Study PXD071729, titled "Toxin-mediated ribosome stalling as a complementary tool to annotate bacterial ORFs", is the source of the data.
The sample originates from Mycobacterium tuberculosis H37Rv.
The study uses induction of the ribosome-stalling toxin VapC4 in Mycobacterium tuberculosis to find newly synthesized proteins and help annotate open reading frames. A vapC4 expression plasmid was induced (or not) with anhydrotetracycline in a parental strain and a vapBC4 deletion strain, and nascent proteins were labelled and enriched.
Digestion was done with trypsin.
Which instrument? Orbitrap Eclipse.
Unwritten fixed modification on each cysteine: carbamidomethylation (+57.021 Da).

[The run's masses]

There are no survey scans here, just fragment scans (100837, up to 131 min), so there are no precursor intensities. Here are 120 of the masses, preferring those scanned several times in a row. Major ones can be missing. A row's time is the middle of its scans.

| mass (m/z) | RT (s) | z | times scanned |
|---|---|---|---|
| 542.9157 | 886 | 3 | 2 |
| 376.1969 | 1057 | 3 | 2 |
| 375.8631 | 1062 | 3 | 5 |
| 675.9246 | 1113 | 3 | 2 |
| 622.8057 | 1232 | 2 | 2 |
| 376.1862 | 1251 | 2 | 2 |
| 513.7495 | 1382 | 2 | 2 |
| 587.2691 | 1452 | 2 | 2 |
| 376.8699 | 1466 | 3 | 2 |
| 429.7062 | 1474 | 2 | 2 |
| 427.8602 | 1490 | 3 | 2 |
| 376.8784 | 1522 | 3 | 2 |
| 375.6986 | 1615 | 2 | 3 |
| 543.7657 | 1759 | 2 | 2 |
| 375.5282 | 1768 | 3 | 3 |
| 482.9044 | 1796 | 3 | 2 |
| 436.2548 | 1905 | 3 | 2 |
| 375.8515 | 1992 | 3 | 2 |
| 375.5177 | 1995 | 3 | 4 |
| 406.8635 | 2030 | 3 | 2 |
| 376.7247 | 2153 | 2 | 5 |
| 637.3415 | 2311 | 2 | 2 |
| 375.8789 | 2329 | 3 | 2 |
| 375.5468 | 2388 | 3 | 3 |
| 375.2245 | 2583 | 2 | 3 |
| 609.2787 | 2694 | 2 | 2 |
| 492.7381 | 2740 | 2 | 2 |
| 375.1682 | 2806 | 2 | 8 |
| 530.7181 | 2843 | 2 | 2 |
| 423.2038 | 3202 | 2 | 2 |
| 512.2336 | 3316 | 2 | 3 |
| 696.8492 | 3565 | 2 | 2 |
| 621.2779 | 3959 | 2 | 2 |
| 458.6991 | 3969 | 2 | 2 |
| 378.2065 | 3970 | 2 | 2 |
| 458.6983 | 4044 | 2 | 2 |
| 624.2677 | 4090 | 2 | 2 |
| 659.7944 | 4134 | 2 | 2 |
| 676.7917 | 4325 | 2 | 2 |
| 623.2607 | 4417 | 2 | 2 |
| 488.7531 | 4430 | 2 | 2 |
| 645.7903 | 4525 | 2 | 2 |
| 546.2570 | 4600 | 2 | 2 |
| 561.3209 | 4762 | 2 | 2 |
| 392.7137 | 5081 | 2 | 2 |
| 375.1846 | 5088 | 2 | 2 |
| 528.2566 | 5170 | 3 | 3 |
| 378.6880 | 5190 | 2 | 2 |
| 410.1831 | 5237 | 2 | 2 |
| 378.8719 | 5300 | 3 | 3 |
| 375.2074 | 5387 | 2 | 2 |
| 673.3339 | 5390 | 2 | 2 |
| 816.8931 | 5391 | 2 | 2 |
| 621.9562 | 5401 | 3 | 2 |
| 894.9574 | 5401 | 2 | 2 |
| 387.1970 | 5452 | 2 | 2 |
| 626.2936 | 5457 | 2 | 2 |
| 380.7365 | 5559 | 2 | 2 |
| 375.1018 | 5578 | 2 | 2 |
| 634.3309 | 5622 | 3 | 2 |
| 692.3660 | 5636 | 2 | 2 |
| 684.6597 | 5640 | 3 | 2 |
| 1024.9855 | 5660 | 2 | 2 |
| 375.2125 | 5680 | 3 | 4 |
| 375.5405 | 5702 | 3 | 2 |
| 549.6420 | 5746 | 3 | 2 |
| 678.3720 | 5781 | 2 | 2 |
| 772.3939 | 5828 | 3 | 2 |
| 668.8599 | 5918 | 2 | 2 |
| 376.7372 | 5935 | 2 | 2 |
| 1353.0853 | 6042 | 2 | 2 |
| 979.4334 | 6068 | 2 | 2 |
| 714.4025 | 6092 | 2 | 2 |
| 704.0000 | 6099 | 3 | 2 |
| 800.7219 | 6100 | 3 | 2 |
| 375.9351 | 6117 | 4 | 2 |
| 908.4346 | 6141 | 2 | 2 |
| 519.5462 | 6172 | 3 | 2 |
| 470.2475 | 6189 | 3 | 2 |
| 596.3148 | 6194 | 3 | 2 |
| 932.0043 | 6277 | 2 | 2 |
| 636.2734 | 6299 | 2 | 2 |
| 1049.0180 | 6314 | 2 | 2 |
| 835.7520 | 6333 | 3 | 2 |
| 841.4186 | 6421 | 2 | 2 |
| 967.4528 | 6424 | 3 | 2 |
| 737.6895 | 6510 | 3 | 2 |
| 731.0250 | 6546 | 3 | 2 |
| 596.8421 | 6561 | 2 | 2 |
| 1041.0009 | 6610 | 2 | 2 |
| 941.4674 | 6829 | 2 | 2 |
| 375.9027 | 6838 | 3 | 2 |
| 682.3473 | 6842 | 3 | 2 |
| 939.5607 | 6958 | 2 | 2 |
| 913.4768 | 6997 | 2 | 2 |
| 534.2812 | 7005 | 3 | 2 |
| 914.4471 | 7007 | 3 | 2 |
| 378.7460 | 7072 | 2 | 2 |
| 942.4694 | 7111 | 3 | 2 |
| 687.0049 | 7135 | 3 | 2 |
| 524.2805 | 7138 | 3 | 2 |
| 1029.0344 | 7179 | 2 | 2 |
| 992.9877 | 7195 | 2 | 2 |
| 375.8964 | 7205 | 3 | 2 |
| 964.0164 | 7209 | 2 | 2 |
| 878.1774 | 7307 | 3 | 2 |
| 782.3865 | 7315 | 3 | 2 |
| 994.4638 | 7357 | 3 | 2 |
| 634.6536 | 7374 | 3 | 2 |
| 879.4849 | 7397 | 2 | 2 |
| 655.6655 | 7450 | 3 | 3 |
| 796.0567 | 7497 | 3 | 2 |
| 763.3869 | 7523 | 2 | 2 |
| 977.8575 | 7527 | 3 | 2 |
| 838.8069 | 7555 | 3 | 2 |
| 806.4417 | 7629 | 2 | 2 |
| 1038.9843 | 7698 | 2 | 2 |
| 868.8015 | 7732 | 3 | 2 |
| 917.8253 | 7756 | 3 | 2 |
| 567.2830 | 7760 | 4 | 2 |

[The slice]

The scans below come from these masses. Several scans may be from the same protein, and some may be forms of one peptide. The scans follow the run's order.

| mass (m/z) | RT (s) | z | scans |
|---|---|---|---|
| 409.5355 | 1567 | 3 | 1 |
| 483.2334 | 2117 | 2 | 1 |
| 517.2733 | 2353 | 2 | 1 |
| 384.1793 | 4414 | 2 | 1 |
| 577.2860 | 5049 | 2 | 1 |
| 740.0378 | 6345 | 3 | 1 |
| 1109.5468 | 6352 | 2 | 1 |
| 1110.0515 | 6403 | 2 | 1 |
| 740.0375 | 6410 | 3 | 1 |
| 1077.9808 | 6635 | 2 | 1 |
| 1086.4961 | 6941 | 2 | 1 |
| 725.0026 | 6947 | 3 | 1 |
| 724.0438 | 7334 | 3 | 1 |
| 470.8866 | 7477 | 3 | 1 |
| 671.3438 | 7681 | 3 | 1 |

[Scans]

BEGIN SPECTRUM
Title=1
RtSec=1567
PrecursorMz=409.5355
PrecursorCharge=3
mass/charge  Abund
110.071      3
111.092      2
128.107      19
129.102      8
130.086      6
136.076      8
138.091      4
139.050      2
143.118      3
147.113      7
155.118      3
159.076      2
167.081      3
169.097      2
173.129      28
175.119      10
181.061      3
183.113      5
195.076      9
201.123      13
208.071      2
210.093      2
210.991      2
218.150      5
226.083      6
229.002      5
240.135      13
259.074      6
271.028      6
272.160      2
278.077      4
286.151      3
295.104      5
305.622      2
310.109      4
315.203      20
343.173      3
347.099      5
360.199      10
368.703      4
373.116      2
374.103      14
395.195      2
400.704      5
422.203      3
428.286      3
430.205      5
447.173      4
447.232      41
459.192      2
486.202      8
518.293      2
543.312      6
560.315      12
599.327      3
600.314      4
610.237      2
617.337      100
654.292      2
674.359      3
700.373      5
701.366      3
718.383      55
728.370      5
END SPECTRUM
Candidate: HGDHYVLNGSK - very likely
Peak assignments: 110.07 [imm H], 129.10 [y(1)-H2O], 130.09 [y(1)-NH3], 136.08 [imm Y], 147.11 [y(1)], 305.62 [b(5)^2+], 447.17 [b(4)], 518.29 [y(5)], 610.24 [b(5)]
Probable co-eluting peptide: VTGLSGQR (2+), giving 175.12 [y(1)], 201.12 [b(2)], 360.20 [y(3)], 447.23 [y(4)], 560.32 [y(5)], 617.34 [y(6)], 718.38 [y(7)]

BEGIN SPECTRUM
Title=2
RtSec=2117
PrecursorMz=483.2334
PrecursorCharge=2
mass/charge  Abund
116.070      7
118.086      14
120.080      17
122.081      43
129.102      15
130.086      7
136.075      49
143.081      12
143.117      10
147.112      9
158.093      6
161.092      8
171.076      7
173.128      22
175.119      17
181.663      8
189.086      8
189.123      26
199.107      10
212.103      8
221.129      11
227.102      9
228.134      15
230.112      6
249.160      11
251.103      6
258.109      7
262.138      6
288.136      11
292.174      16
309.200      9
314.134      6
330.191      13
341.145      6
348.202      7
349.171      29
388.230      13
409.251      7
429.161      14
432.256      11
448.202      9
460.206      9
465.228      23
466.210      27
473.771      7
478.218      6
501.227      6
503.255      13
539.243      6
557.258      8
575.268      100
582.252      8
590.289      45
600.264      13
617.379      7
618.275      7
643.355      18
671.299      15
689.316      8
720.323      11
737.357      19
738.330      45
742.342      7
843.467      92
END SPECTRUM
Candidate: GGIYPESDK - near certain
Peak assignments: 129.10 [y(1)-H2O], 130.09 [y(1)-NH3], 136.08 [imm Y], 147.11 [y(1)], 228.13 [b(3)], 262.14 [y(2)], 288.14 [y(5)^2+], 314.13 [internal PES], 349.17 [y(3)], 429.16 [internal PESD], 460.21 [y(4)-H2O], 478.22 [y(4)], 557.26 [y(5)-H2O], 575.27 [y(5)], 720.32 [y(6)-H2O], 738.33 [y(6)]
Probable co-eluting peptide: GATFSDAAAR (2+), giving 175.12 [y(1)], 230.11 [b(3)], 388.23 [y(4)], 503.26 [y(5)], 590.29 [y(6)], 737.36 [y(7)]

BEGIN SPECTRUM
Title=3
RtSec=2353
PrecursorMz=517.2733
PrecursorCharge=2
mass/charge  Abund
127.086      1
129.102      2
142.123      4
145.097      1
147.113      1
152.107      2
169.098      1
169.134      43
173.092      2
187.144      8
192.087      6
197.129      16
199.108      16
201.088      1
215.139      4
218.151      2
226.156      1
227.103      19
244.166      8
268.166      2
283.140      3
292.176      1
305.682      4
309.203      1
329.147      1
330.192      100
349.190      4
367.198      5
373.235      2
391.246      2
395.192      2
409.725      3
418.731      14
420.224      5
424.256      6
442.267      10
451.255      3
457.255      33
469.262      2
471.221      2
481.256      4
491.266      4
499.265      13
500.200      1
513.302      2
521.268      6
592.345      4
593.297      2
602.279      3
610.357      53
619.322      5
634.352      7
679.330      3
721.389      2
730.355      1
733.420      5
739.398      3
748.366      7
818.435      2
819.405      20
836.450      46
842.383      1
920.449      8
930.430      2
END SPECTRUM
Candidate: LTAEQAAMAK - near certain
Peak assignments: 129.10 [y(1)-H2O], 147.11 [y(1)], 187.14 [a(2)], 197.13 [b(2)-H2O], 215.14 [b(2)], 218.15 [y(2)], 268.17 [b(3)-H2O], 349.19 [y(3)], 420.22 [y(4)], 491.27 [y(5)], 619.32 [y(6)], 730.36 [y(7)-H2O], 748.37 [y(7)], 819.41 [y(8)], 920.45 [y(9)]

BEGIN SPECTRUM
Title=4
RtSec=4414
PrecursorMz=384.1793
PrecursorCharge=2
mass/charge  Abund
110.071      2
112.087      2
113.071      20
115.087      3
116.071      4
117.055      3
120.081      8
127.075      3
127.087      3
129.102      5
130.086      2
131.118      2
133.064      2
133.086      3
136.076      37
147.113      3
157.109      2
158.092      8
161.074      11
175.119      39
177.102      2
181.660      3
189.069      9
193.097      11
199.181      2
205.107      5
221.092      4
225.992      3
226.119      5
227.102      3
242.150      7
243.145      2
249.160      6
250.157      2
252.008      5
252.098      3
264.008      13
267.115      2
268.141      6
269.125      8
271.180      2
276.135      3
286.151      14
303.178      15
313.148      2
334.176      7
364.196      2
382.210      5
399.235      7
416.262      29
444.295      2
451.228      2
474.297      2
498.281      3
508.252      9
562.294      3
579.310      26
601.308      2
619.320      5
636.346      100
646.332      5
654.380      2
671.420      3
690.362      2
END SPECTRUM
Candidate: GMAGFER - very likely
Peak assignments: 112.09 [imm R-NH3], 120.08 [imm F], 157.11 [y(1)-H2O], 158.09 [y(1)-NH3], 161.07 [a(2)], 175.12 [y(1)], 189.07 [b(2)], 286.15 [y(2)-H2O], 451.23 [y(3)], 508.25 [y(4)]

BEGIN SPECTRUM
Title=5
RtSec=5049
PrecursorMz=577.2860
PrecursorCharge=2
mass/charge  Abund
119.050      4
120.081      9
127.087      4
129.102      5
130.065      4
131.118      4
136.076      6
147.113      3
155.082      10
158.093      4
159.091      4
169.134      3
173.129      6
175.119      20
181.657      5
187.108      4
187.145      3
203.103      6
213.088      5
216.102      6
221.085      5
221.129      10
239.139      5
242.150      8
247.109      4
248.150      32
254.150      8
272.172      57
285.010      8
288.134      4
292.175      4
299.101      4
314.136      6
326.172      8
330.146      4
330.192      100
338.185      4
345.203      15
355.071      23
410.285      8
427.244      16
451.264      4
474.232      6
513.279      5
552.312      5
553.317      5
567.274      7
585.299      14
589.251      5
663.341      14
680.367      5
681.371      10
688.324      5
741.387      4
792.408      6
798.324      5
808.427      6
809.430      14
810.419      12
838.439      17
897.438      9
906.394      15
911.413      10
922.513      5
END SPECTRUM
Candidate: WEPGVPTDPR - likely
Peak assignments: 158.09 [y(1)-NH3], 159.09 [imm W], 175.12 [y(1)], 272.17 [y(2)], 288.13 [a(2)], 585.30 [y(5)], 741.39 [y(7)], 838.44 [y(8)]
Probable co-eluting peptide: ETIQQTLYR (2+), giving 451.26 [y(3)], 552.31 [y(4)], 680.37 [y(5)], 808.43 [y(6)]

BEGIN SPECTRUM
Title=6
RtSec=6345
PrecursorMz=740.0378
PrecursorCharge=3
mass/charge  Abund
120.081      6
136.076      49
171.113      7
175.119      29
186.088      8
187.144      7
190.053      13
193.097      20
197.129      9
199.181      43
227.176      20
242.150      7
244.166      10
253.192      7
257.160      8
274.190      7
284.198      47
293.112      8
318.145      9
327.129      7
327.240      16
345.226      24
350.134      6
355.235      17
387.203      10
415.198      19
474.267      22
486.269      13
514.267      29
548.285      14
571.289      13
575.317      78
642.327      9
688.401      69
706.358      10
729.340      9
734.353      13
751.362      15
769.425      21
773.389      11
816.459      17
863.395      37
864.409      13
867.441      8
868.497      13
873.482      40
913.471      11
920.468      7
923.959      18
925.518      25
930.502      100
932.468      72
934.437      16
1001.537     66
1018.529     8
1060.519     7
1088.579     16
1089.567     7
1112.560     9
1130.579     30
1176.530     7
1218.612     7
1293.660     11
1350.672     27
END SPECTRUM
Candidate: AVIGAAAYPPAGDGSFGPAPEFR - very likely
Peak assignments: 120.08 [imm F], 136.08 [imm Y], 171.11 [b(2)], 175.12 [y(1)], 284.20 [b(3)], 387.20 [y(7)^2+], 548.29 [y(4)], 734.35 [precursor-NH3^3+], 751.36 [y(15)^2+], 773.39 [y(7)], 920.47 [y(8)]
Probable co-eluting peptide: LIGAPPGYVGYEAGGQLTEAVR (3+), giving 227.18 [b(2)], 274.19 [y(2)], 345.23 [y(3)], 355.24 [b(4)], 474.27 [y(4)], 575.32 [y(5)], 688.40 [y(6)], 769.43 [b(8)], 816.46 [y(7)], 868.50 [b(9)], 873.48 [y(8)], 925.52 [b(10)], 930.50 [y(9)], 1001.54 [y(10)], 1088.58 [b(11)], 1130.58 [y(11)], 1350.67 [y(13)]

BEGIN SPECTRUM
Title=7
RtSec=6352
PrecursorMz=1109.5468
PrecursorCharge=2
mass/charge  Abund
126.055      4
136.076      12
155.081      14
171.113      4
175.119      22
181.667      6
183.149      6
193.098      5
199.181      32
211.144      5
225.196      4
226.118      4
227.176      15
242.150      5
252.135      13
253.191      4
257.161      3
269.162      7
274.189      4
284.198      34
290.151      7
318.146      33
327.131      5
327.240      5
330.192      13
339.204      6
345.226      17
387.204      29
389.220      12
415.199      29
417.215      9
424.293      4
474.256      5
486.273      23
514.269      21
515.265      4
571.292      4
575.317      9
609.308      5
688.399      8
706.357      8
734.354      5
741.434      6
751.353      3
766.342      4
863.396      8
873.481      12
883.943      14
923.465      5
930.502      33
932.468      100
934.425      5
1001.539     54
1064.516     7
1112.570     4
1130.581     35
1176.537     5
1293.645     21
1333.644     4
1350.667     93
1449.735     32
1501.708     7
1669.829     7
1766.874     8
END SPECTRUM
The same neutral mass as scan 6, at another charge and at about the same time. Shared peaks include that scan's b(2), b(3), y(1) and y(15)^2+.
Candidate: AVIGAAAYPPAGDGSFGPAPEFR - toss-up; or MLAVALGHGRHGM[+15.9949]HQGNPYR - long shot
Peak assignments, taking the likeliest candidate: 136.08 [imm Y], 171.11 [b(2)], 175.12 [y(1)], 284.20 [b(3)], 751.35 [y(15)^2+], 1064.52 [y(10)], 1501.71 [y(15)]
Probable co-eluting peptide: LIGAPPGYVGYEAGGQLTEAVR (2+), giving 227.18 [b(2)], 274.19 [y(2)], 345.23 [y(3)], 575.32 [y(5)], 688.40 [y(6)], 873.48 [y(8)], 930.50 [y(9)], 1001.54 [y(10)], 1130.58 [y(11)], 1293.65 [y(12)], 1350.67 [y(13)], 1449.74 [y(14)], 1766.87 [y(17)]

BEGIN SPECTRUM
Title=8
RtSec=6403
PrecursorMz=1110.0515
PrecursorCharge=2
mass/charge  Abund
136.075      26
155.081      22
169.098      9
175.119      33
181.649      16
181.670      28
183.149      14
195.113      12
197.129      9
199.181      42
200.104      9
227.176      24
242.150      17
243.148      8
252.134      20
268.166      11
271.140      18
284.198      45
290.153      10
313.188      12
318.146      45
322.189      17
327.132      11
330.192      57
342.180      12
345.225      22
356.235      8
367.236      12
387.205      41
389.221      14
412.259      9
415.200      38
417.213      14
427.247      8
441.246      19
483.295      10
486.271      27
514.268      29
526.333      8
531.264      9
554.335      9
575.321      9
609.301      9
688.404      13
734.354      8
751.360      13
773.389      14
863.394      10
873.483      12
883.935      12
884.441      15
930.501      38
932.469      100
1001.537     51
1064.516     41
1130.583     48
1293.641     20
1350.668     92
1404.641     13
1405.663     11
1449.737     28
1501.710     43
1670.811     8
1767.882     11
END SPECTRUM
Candidate: AVIGAAAYPPAGDGSFGPAPEFR via the M+1 peak - near certain
Peak assignments: 136.08 [imm Y], 175.12 [y(1)], 200.10 [internal GAA], 242.15 [internal IGA], 271.14 [internal GAAA], 284.20 [b(3)], 313.19 [internal IGAA], 322.19 [y(2)], 412.26 [b(5)], 483.30 [b(6)], 526.33 [a(7)], 531.26 [y(4)-NH3], 554.34 [b(7)], 751.36 [y(15)^2+], 773.39 [y(7)], 1064.52 [y(10)], 1404.64 [y(14)], 1501.71 [y(15)], 1670.81 [b(19)], 1767.88 [b(20)]

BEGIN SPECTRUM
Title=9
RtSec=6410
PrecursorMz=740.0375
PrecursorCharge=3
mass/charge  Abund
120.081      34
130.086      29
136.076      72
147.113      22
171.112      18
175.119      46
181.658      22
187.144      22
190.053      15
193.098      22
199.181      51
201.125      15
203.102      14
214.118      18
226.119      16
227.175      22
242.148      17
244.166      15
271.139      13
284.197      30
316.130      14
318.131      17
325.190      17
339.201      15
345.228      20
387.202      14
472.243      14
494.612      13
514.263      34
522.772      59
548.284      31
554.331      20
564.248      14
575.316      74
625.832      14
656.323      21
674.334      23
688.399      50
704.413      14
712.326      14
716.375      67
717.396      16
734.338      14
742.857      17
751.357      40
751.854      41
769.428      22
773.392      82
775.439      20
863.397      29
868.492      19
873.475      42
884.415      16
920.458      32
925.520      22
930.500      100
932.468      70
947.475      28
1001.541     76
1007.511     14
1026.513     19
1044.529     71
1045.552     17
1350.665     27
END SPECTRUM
Same precursor as scan 6. Recurring here: scan 6's b(2), b(3), y(1), y(4), y(7), y(7)^2+, y(8) and y(15)^2+.
Candidate: AVIGAAAYPPAGDGSFGPAPEFR - near certain
Peak assignments: 120.08 [imm F], 136.08 [imm Y], 171.11 [b(2)], 175.12 [y(1)], 214.12 [internal AAA], 226.12 [y(3)^2+], 242.15 [internal IGA], 271.14 [internal GAAA], 284.20 [b(3)], 387.20 [y(7)^2+], 548.28 [y(4)], 554.33 [b(7)], 716.38 [y(6)], 717.40 [b(8)], 751.36 [y(15)^2+], 751.85 [y(15)^2+ iso1], 773.39 [y(7)], 920.46 [y(8)]
Probable co-eluting peptide: LIGAPPGYVGYEAGGQLTEAVR (3+), giving 227.18 [b(2)], 345.23 [y(3)], 575.32 [y(5)], 688.40 [y(6)], 769.43 [b(8)], 868.49 [b(9)], 873.48 [y(8)], 925.52 [b(10)], 930.50 [y(9)], 1001.54 [y(10)], 1350.67 [y(13)]

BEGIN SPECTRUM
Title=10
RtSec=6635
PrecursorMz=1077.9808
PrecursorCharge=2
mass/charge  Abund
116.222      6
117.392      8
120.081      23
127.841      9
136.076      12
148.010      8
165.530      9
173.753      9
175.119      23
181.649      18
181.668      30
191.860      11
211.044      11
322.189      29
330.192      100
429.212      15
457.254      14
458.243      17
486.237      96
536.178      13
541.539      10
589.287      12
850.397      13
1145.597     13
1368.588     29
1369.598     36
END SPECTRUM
Candidate: [-17.0265]-QGFLGMAVPEEYGGGGNADFR - very likely
Peak assignments: 120.08 [imm F], 136.08 [imm Y], 175.12 [y(1)], 322.19 [y(2)], 429.21 [b(4)], 458.24 [a(5)], 486.24 [b(5)], 1368.59 [y(13)], 1369.60 [y(13) iso1]

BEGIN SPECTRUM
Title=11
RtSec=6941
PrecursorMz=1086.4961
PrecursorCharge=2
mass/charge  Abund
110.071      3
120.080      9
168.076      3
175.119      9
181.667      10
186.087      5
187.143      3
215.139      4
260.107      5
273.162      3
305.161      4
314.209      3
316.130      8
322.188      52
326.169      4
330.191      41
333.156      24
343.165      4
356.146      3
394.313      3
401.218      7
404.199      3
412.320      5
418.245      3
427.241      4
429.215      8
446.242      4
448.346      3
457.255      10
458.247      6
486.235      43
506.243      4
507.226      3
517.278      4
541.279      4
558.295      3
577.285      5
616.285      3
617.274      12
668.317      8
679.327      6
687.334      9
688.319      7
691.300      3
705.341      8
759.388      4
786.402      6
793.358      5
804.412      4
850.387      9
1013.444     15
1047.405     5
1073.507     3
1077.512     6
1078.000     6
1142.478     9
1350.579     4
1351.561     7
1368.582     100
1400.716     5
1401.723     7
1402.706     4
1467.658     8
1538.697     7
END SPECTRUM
Compared with scan 10, the neutral mass is about 17.03 Da heavier. The peaks in common include that scan's y(1), y(2) and y(13). Shifted by that mass: scan 10's b(4) to 446.24.
Candidate: QGFLGMAVPEEYGGGGNADFR - near certain
Peak assignments: 120.08 [imm F], 168.08 [b(2)-H2O], 175.12 [y(1)], 186.09 [b(2)], 260.11 [internal GMA], 305.16 [a(3)], 316.13 [b(3)-NH3], 322.19 [y(2)], 326.17 [internal VPE], 333.16 [b(3)], 356.15 [internal PEE], 418.25 [a(4)], 429.22 [b(4)-NH3], 446.24 [b(4)], 486.24 [b(5)-NH3], 507.23 [y(10)^2+], 616.29 [b(6)-H2O], 617.27 [b(6)-NH3], 679.33 [y(6)], 687.33 [b(7)-H2O], 688.32 [b(7)-NH3], 705.34 [b(7)], 786.40 [b(8)-H2O], 793.36 [y(8)], 804.41 [b(8)], 850.39 [y(9)], 1013.44 [y(10)], 1078.00 [precursor-NH3^2+], 1142.48 [y(11)], 1350.58 [y(13)-H2O], 1351.56 [y(13)-NH3], 1368.58 [y(13)], 1467.66 [y(14)], 1538.70 [y(15)]

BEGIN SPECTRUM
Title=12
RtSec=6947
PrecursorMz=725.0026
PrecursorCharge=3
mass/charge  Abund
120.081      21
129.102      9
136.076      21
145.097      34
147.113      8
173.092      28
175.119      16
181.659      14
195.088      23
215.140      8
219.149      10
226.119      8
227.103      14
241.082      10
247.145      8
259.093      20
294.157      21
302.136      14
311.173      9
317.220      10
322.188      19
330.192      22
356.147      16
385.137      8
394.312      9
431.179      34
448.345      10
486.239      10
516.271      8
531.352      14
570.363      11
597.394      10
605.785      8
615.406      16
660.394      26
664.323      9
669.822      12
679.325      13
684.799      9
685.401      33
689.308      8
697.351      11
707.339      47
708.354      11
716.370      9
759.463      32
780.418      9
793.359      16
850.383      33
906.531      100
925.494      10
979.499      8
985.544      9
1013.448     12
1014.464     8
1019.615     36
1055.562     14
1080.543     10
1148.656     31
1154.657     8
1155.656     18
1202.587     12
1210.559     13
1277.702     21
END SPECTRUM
Candidate: QGFLGMAVPEEYGGGGNADFR via the M+1 peak - very likely
Peak assignments: 120.08 [imm F], 136.08 [imm Y], 175.12 [y(1)], 322.19 [y(2)], 486.24 [b(5)-NH3], 679.33 [y(6)], 684.80 [y(13)^2+], 793.36 [y(8)], 850.38 [y(9)], 1013.45 [y(10)]

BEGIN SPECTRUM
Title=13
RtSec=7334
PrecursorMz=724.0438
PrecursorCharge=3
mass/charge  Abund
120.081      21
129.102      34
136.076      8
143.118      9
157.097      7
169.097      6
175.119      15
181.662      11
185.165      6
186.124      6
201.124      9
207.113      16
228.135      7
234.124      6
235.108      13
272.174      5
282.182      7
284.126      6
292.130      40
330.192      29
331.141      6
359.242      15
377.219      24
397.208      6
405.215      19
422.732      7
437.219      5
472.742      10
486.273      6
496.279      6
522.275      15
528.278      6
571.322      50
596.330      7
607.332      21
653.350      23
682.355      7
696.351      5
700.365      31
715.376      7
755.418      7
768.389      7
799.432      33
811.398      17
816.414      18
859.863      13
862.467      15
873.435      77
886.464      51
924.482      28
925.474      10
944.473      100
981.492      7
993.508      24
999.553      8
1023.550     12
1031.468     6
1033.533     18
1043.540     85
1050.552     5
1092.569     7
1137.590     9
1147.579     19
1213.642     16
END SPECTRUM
Candidate: GVADGKPADLVNFSVEPDIAR - near certain
Peak assignments: 120.08 [imm F], 129.10 [a(2)], 157.10 [b(2)], 175.12 [y(1)], 228.14 [b(3)], 284.13 [internal PAD], 359.24 [y(3)], 397.21 [internal PADL], 496.28 [internal PADLV], 528.28 [b(6)], 571.32 [y(5)], 682.36 [y(6)-H2O], 700.37 [y(6)], 799.43 [y(7)], 811.40 [b(9)], 886.46 [y(8)], 924.48 [b(10)], 1023.55 [b(11)], 1033.53 [y(9)], 1137.59 [b(12)], 1147.58 [y(10)]
Probable co-eluting peptide: SFGIVAGYGGHGIGR (2+), giving 235.11 [b(2)], 292.13 [b(3)], 405.22 [b(4)], 596.33 [y(6)], 653.35 [y(7)], 816.41 [y(8)], 873.44 [y(9)], 944.47 [y(10)], 1043.54 [y(11)], 1213.64 [y(13)]

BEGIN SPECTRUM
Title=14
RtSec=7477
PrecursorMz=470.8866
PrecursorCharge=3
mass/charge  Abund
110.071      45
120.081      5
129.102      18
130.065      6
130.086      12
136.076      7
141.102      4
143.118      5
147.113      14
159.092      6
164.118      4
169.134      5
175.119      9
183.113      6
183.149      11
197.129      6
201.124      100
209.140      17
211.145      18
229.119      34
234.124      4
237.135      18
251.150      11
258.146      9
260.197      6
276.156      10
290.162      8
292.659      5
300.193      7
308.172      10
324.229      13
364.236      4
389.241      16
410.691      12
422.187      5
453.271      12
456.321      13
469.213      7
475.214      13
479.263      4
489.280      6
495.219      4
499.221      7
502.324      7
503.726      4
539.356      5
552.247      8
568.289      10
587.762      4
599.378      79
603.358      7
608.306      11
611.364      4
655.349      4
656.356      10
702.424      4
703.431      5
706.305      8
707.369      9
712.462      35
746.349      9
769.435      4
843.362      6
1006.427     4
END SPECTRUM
Candidate: HVAPYHDEWEK - near certain
Peak assignments: 110.07 [imm H], 129.10 [y(1)-H2O], 130.09 [y(1)-NH3], 136.08 [imm Y], 147.11 [y(1)], 159.09 [imm W], 209.14 [a(2)], 237.14 [b(2)], 258.15 [y(2)-H2O], 276.16 [y(2)], 290.16 [b(3)-H2O], 308.17 [b(3)], 410.69 [b(7)^2+], 422.19 [y(6)^2+], 475.21 [b(8)^2+], 552.25 [y(8)^2+], 568.29 [b(5)], 587.76 [y(9)^2+], 706.31 [y(5)], 843.36 [y(6)], 1006.43 [y(7)]
Probable co-eluting peptide: IHLDEVVM[+15.9949]PVLK (3+), giving 251.15 [b(2)], 260.20 [y(2)], 364.24 [b(3)], 456.32 [y(4)], 479.26 [b(4)], 603.36 [y(5)], 608.31 [b(5)], 702.42 [y(6)], 707.37 [b(6)]

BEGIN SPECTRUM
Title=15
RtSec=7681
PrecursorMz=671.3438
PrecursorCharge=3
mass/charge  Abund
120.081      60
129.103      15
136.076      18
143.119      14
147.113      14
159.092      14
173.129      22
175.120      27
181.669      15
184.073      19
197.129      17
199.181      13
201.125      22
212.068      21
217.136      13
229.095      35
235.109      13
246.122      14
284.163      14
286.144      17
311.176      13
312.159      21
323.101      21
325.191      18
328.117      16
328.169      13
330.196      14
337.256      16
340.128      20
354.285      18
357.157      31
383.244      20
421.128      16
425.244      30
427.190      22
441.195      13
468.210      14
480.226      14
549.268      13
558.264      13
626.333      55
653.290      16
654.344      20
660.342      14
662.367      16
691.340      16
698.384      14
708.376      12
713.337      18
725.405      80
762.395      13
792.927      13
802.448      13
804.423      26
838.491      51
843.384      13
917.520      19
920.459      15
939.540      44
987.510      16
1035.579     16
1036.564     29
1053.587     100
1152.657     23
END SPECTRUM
Candidate: NNQAGIDFVNTLVNEHVK - near certain
Peak assignments: 120.08 [imm F], 129.10 [y(1)-H2O], 147.11 [y(1)], 212.07 [b(2)-NH3], 229.10 [b(2)], 286.14 [internal GID], 340.13 [b(3)-NH3], 357.16 [b(3)], 383.24 [y(3)], 480.23 [internal VNEH], 626.33 [y(5)], 708.38 [y(6)-NH3], 713.34 [b(7)], 725.41 [y(6)], 792.93 [y(14)^2+], 838.49 [y(7)], 843.38 [b(8)-NH3], 939.54 [y(8)], 1035.58 [y(9)-H2O], 1036.56 [y(9)-NH3], 1053.59 [y(9)], 1152.66 [y(10)]

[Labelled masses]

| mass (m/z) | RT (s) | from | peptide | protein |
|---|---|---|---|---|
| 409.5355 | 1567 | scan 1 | HGDHYVLNGSK | fadE20 |
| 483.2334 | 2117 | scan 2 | GGIYPESDK | Glutathione S-transferase domain-containing protein (O07206) |
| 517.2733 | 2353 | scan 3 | LTAEQAAMAK | fadE20 |
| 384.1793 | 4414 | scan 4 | GMAGFER | fadE20 |
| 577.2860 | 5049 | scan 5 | WEPGVPTDPR (uncertain) | Glutathione S-transferase domain-containing protein (O07206), if the peptide is right |
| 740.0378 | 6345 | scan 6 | AVIGAAAYPPAGDGSFGPAPEFR | Glutathione S-transferase domain-containing protein (O07206) |
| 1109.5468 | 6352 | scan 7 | AVIGAAAYPPAGDGSFGPAPEFR (uncertain) | Glutathione S-transferase domain-containing protein (O07206), if the peptide is right |
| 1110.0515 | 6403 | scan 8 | AVIGAAAYPPAGDGSFGPAPEFR via the M+1 peak | Glutathione S-transferase domain-containing protein (O07206) |
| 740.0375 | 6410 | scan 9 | AVIGAAAYPPAGDGSFGPAPEFR | Glutathione S-transferase domain-containing protein (O07206) |
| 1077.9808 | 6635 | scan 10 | [-17.0265]-QGFLGMAVPEEYGGGGNADFR | fadE20 |
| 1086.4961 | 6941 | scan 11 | QGFLGMAVPEEYGGGGNADFR | fadE20 |
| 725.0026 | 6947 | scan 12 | QGFLGMAVPEEYGGGGNADFR via the M+1 peak | fadE20 |
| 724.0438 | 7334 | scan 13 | GVADGKPADLVNFSVEPDIAR | subI |
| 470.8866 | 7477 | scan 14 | HVAPYHDEWEK | fadE20 |
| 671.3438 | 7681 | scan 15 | NNQAGIDFVNTLVNEHVK | subI |

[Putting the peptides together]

- Scans 1, 3, 4, 10, 11, 12 and 14: 5 peptides of Probable acyl-CoA dehydrogenase FadE20 (fadE20, O33229). These scans cover residues 30-40, 55-75, 151-161, 196-202 and 318-327 of its 386 residues.
- Scans 2, 6, 8 and 9: 2 peptides of Glutathione S-transferase domain-containing protein (Rv2705c, O07206). These scans cover residues 26-34 and 100-122 of its 129 residues. Scans 5 and 7 may belong here too.
- Scans 13 and 15: 2 peptides of Probable sulfate-binding lipoprotein SubI (subI, P71744). These scans cover residues 101-121 and 199-216 of its 356 residues.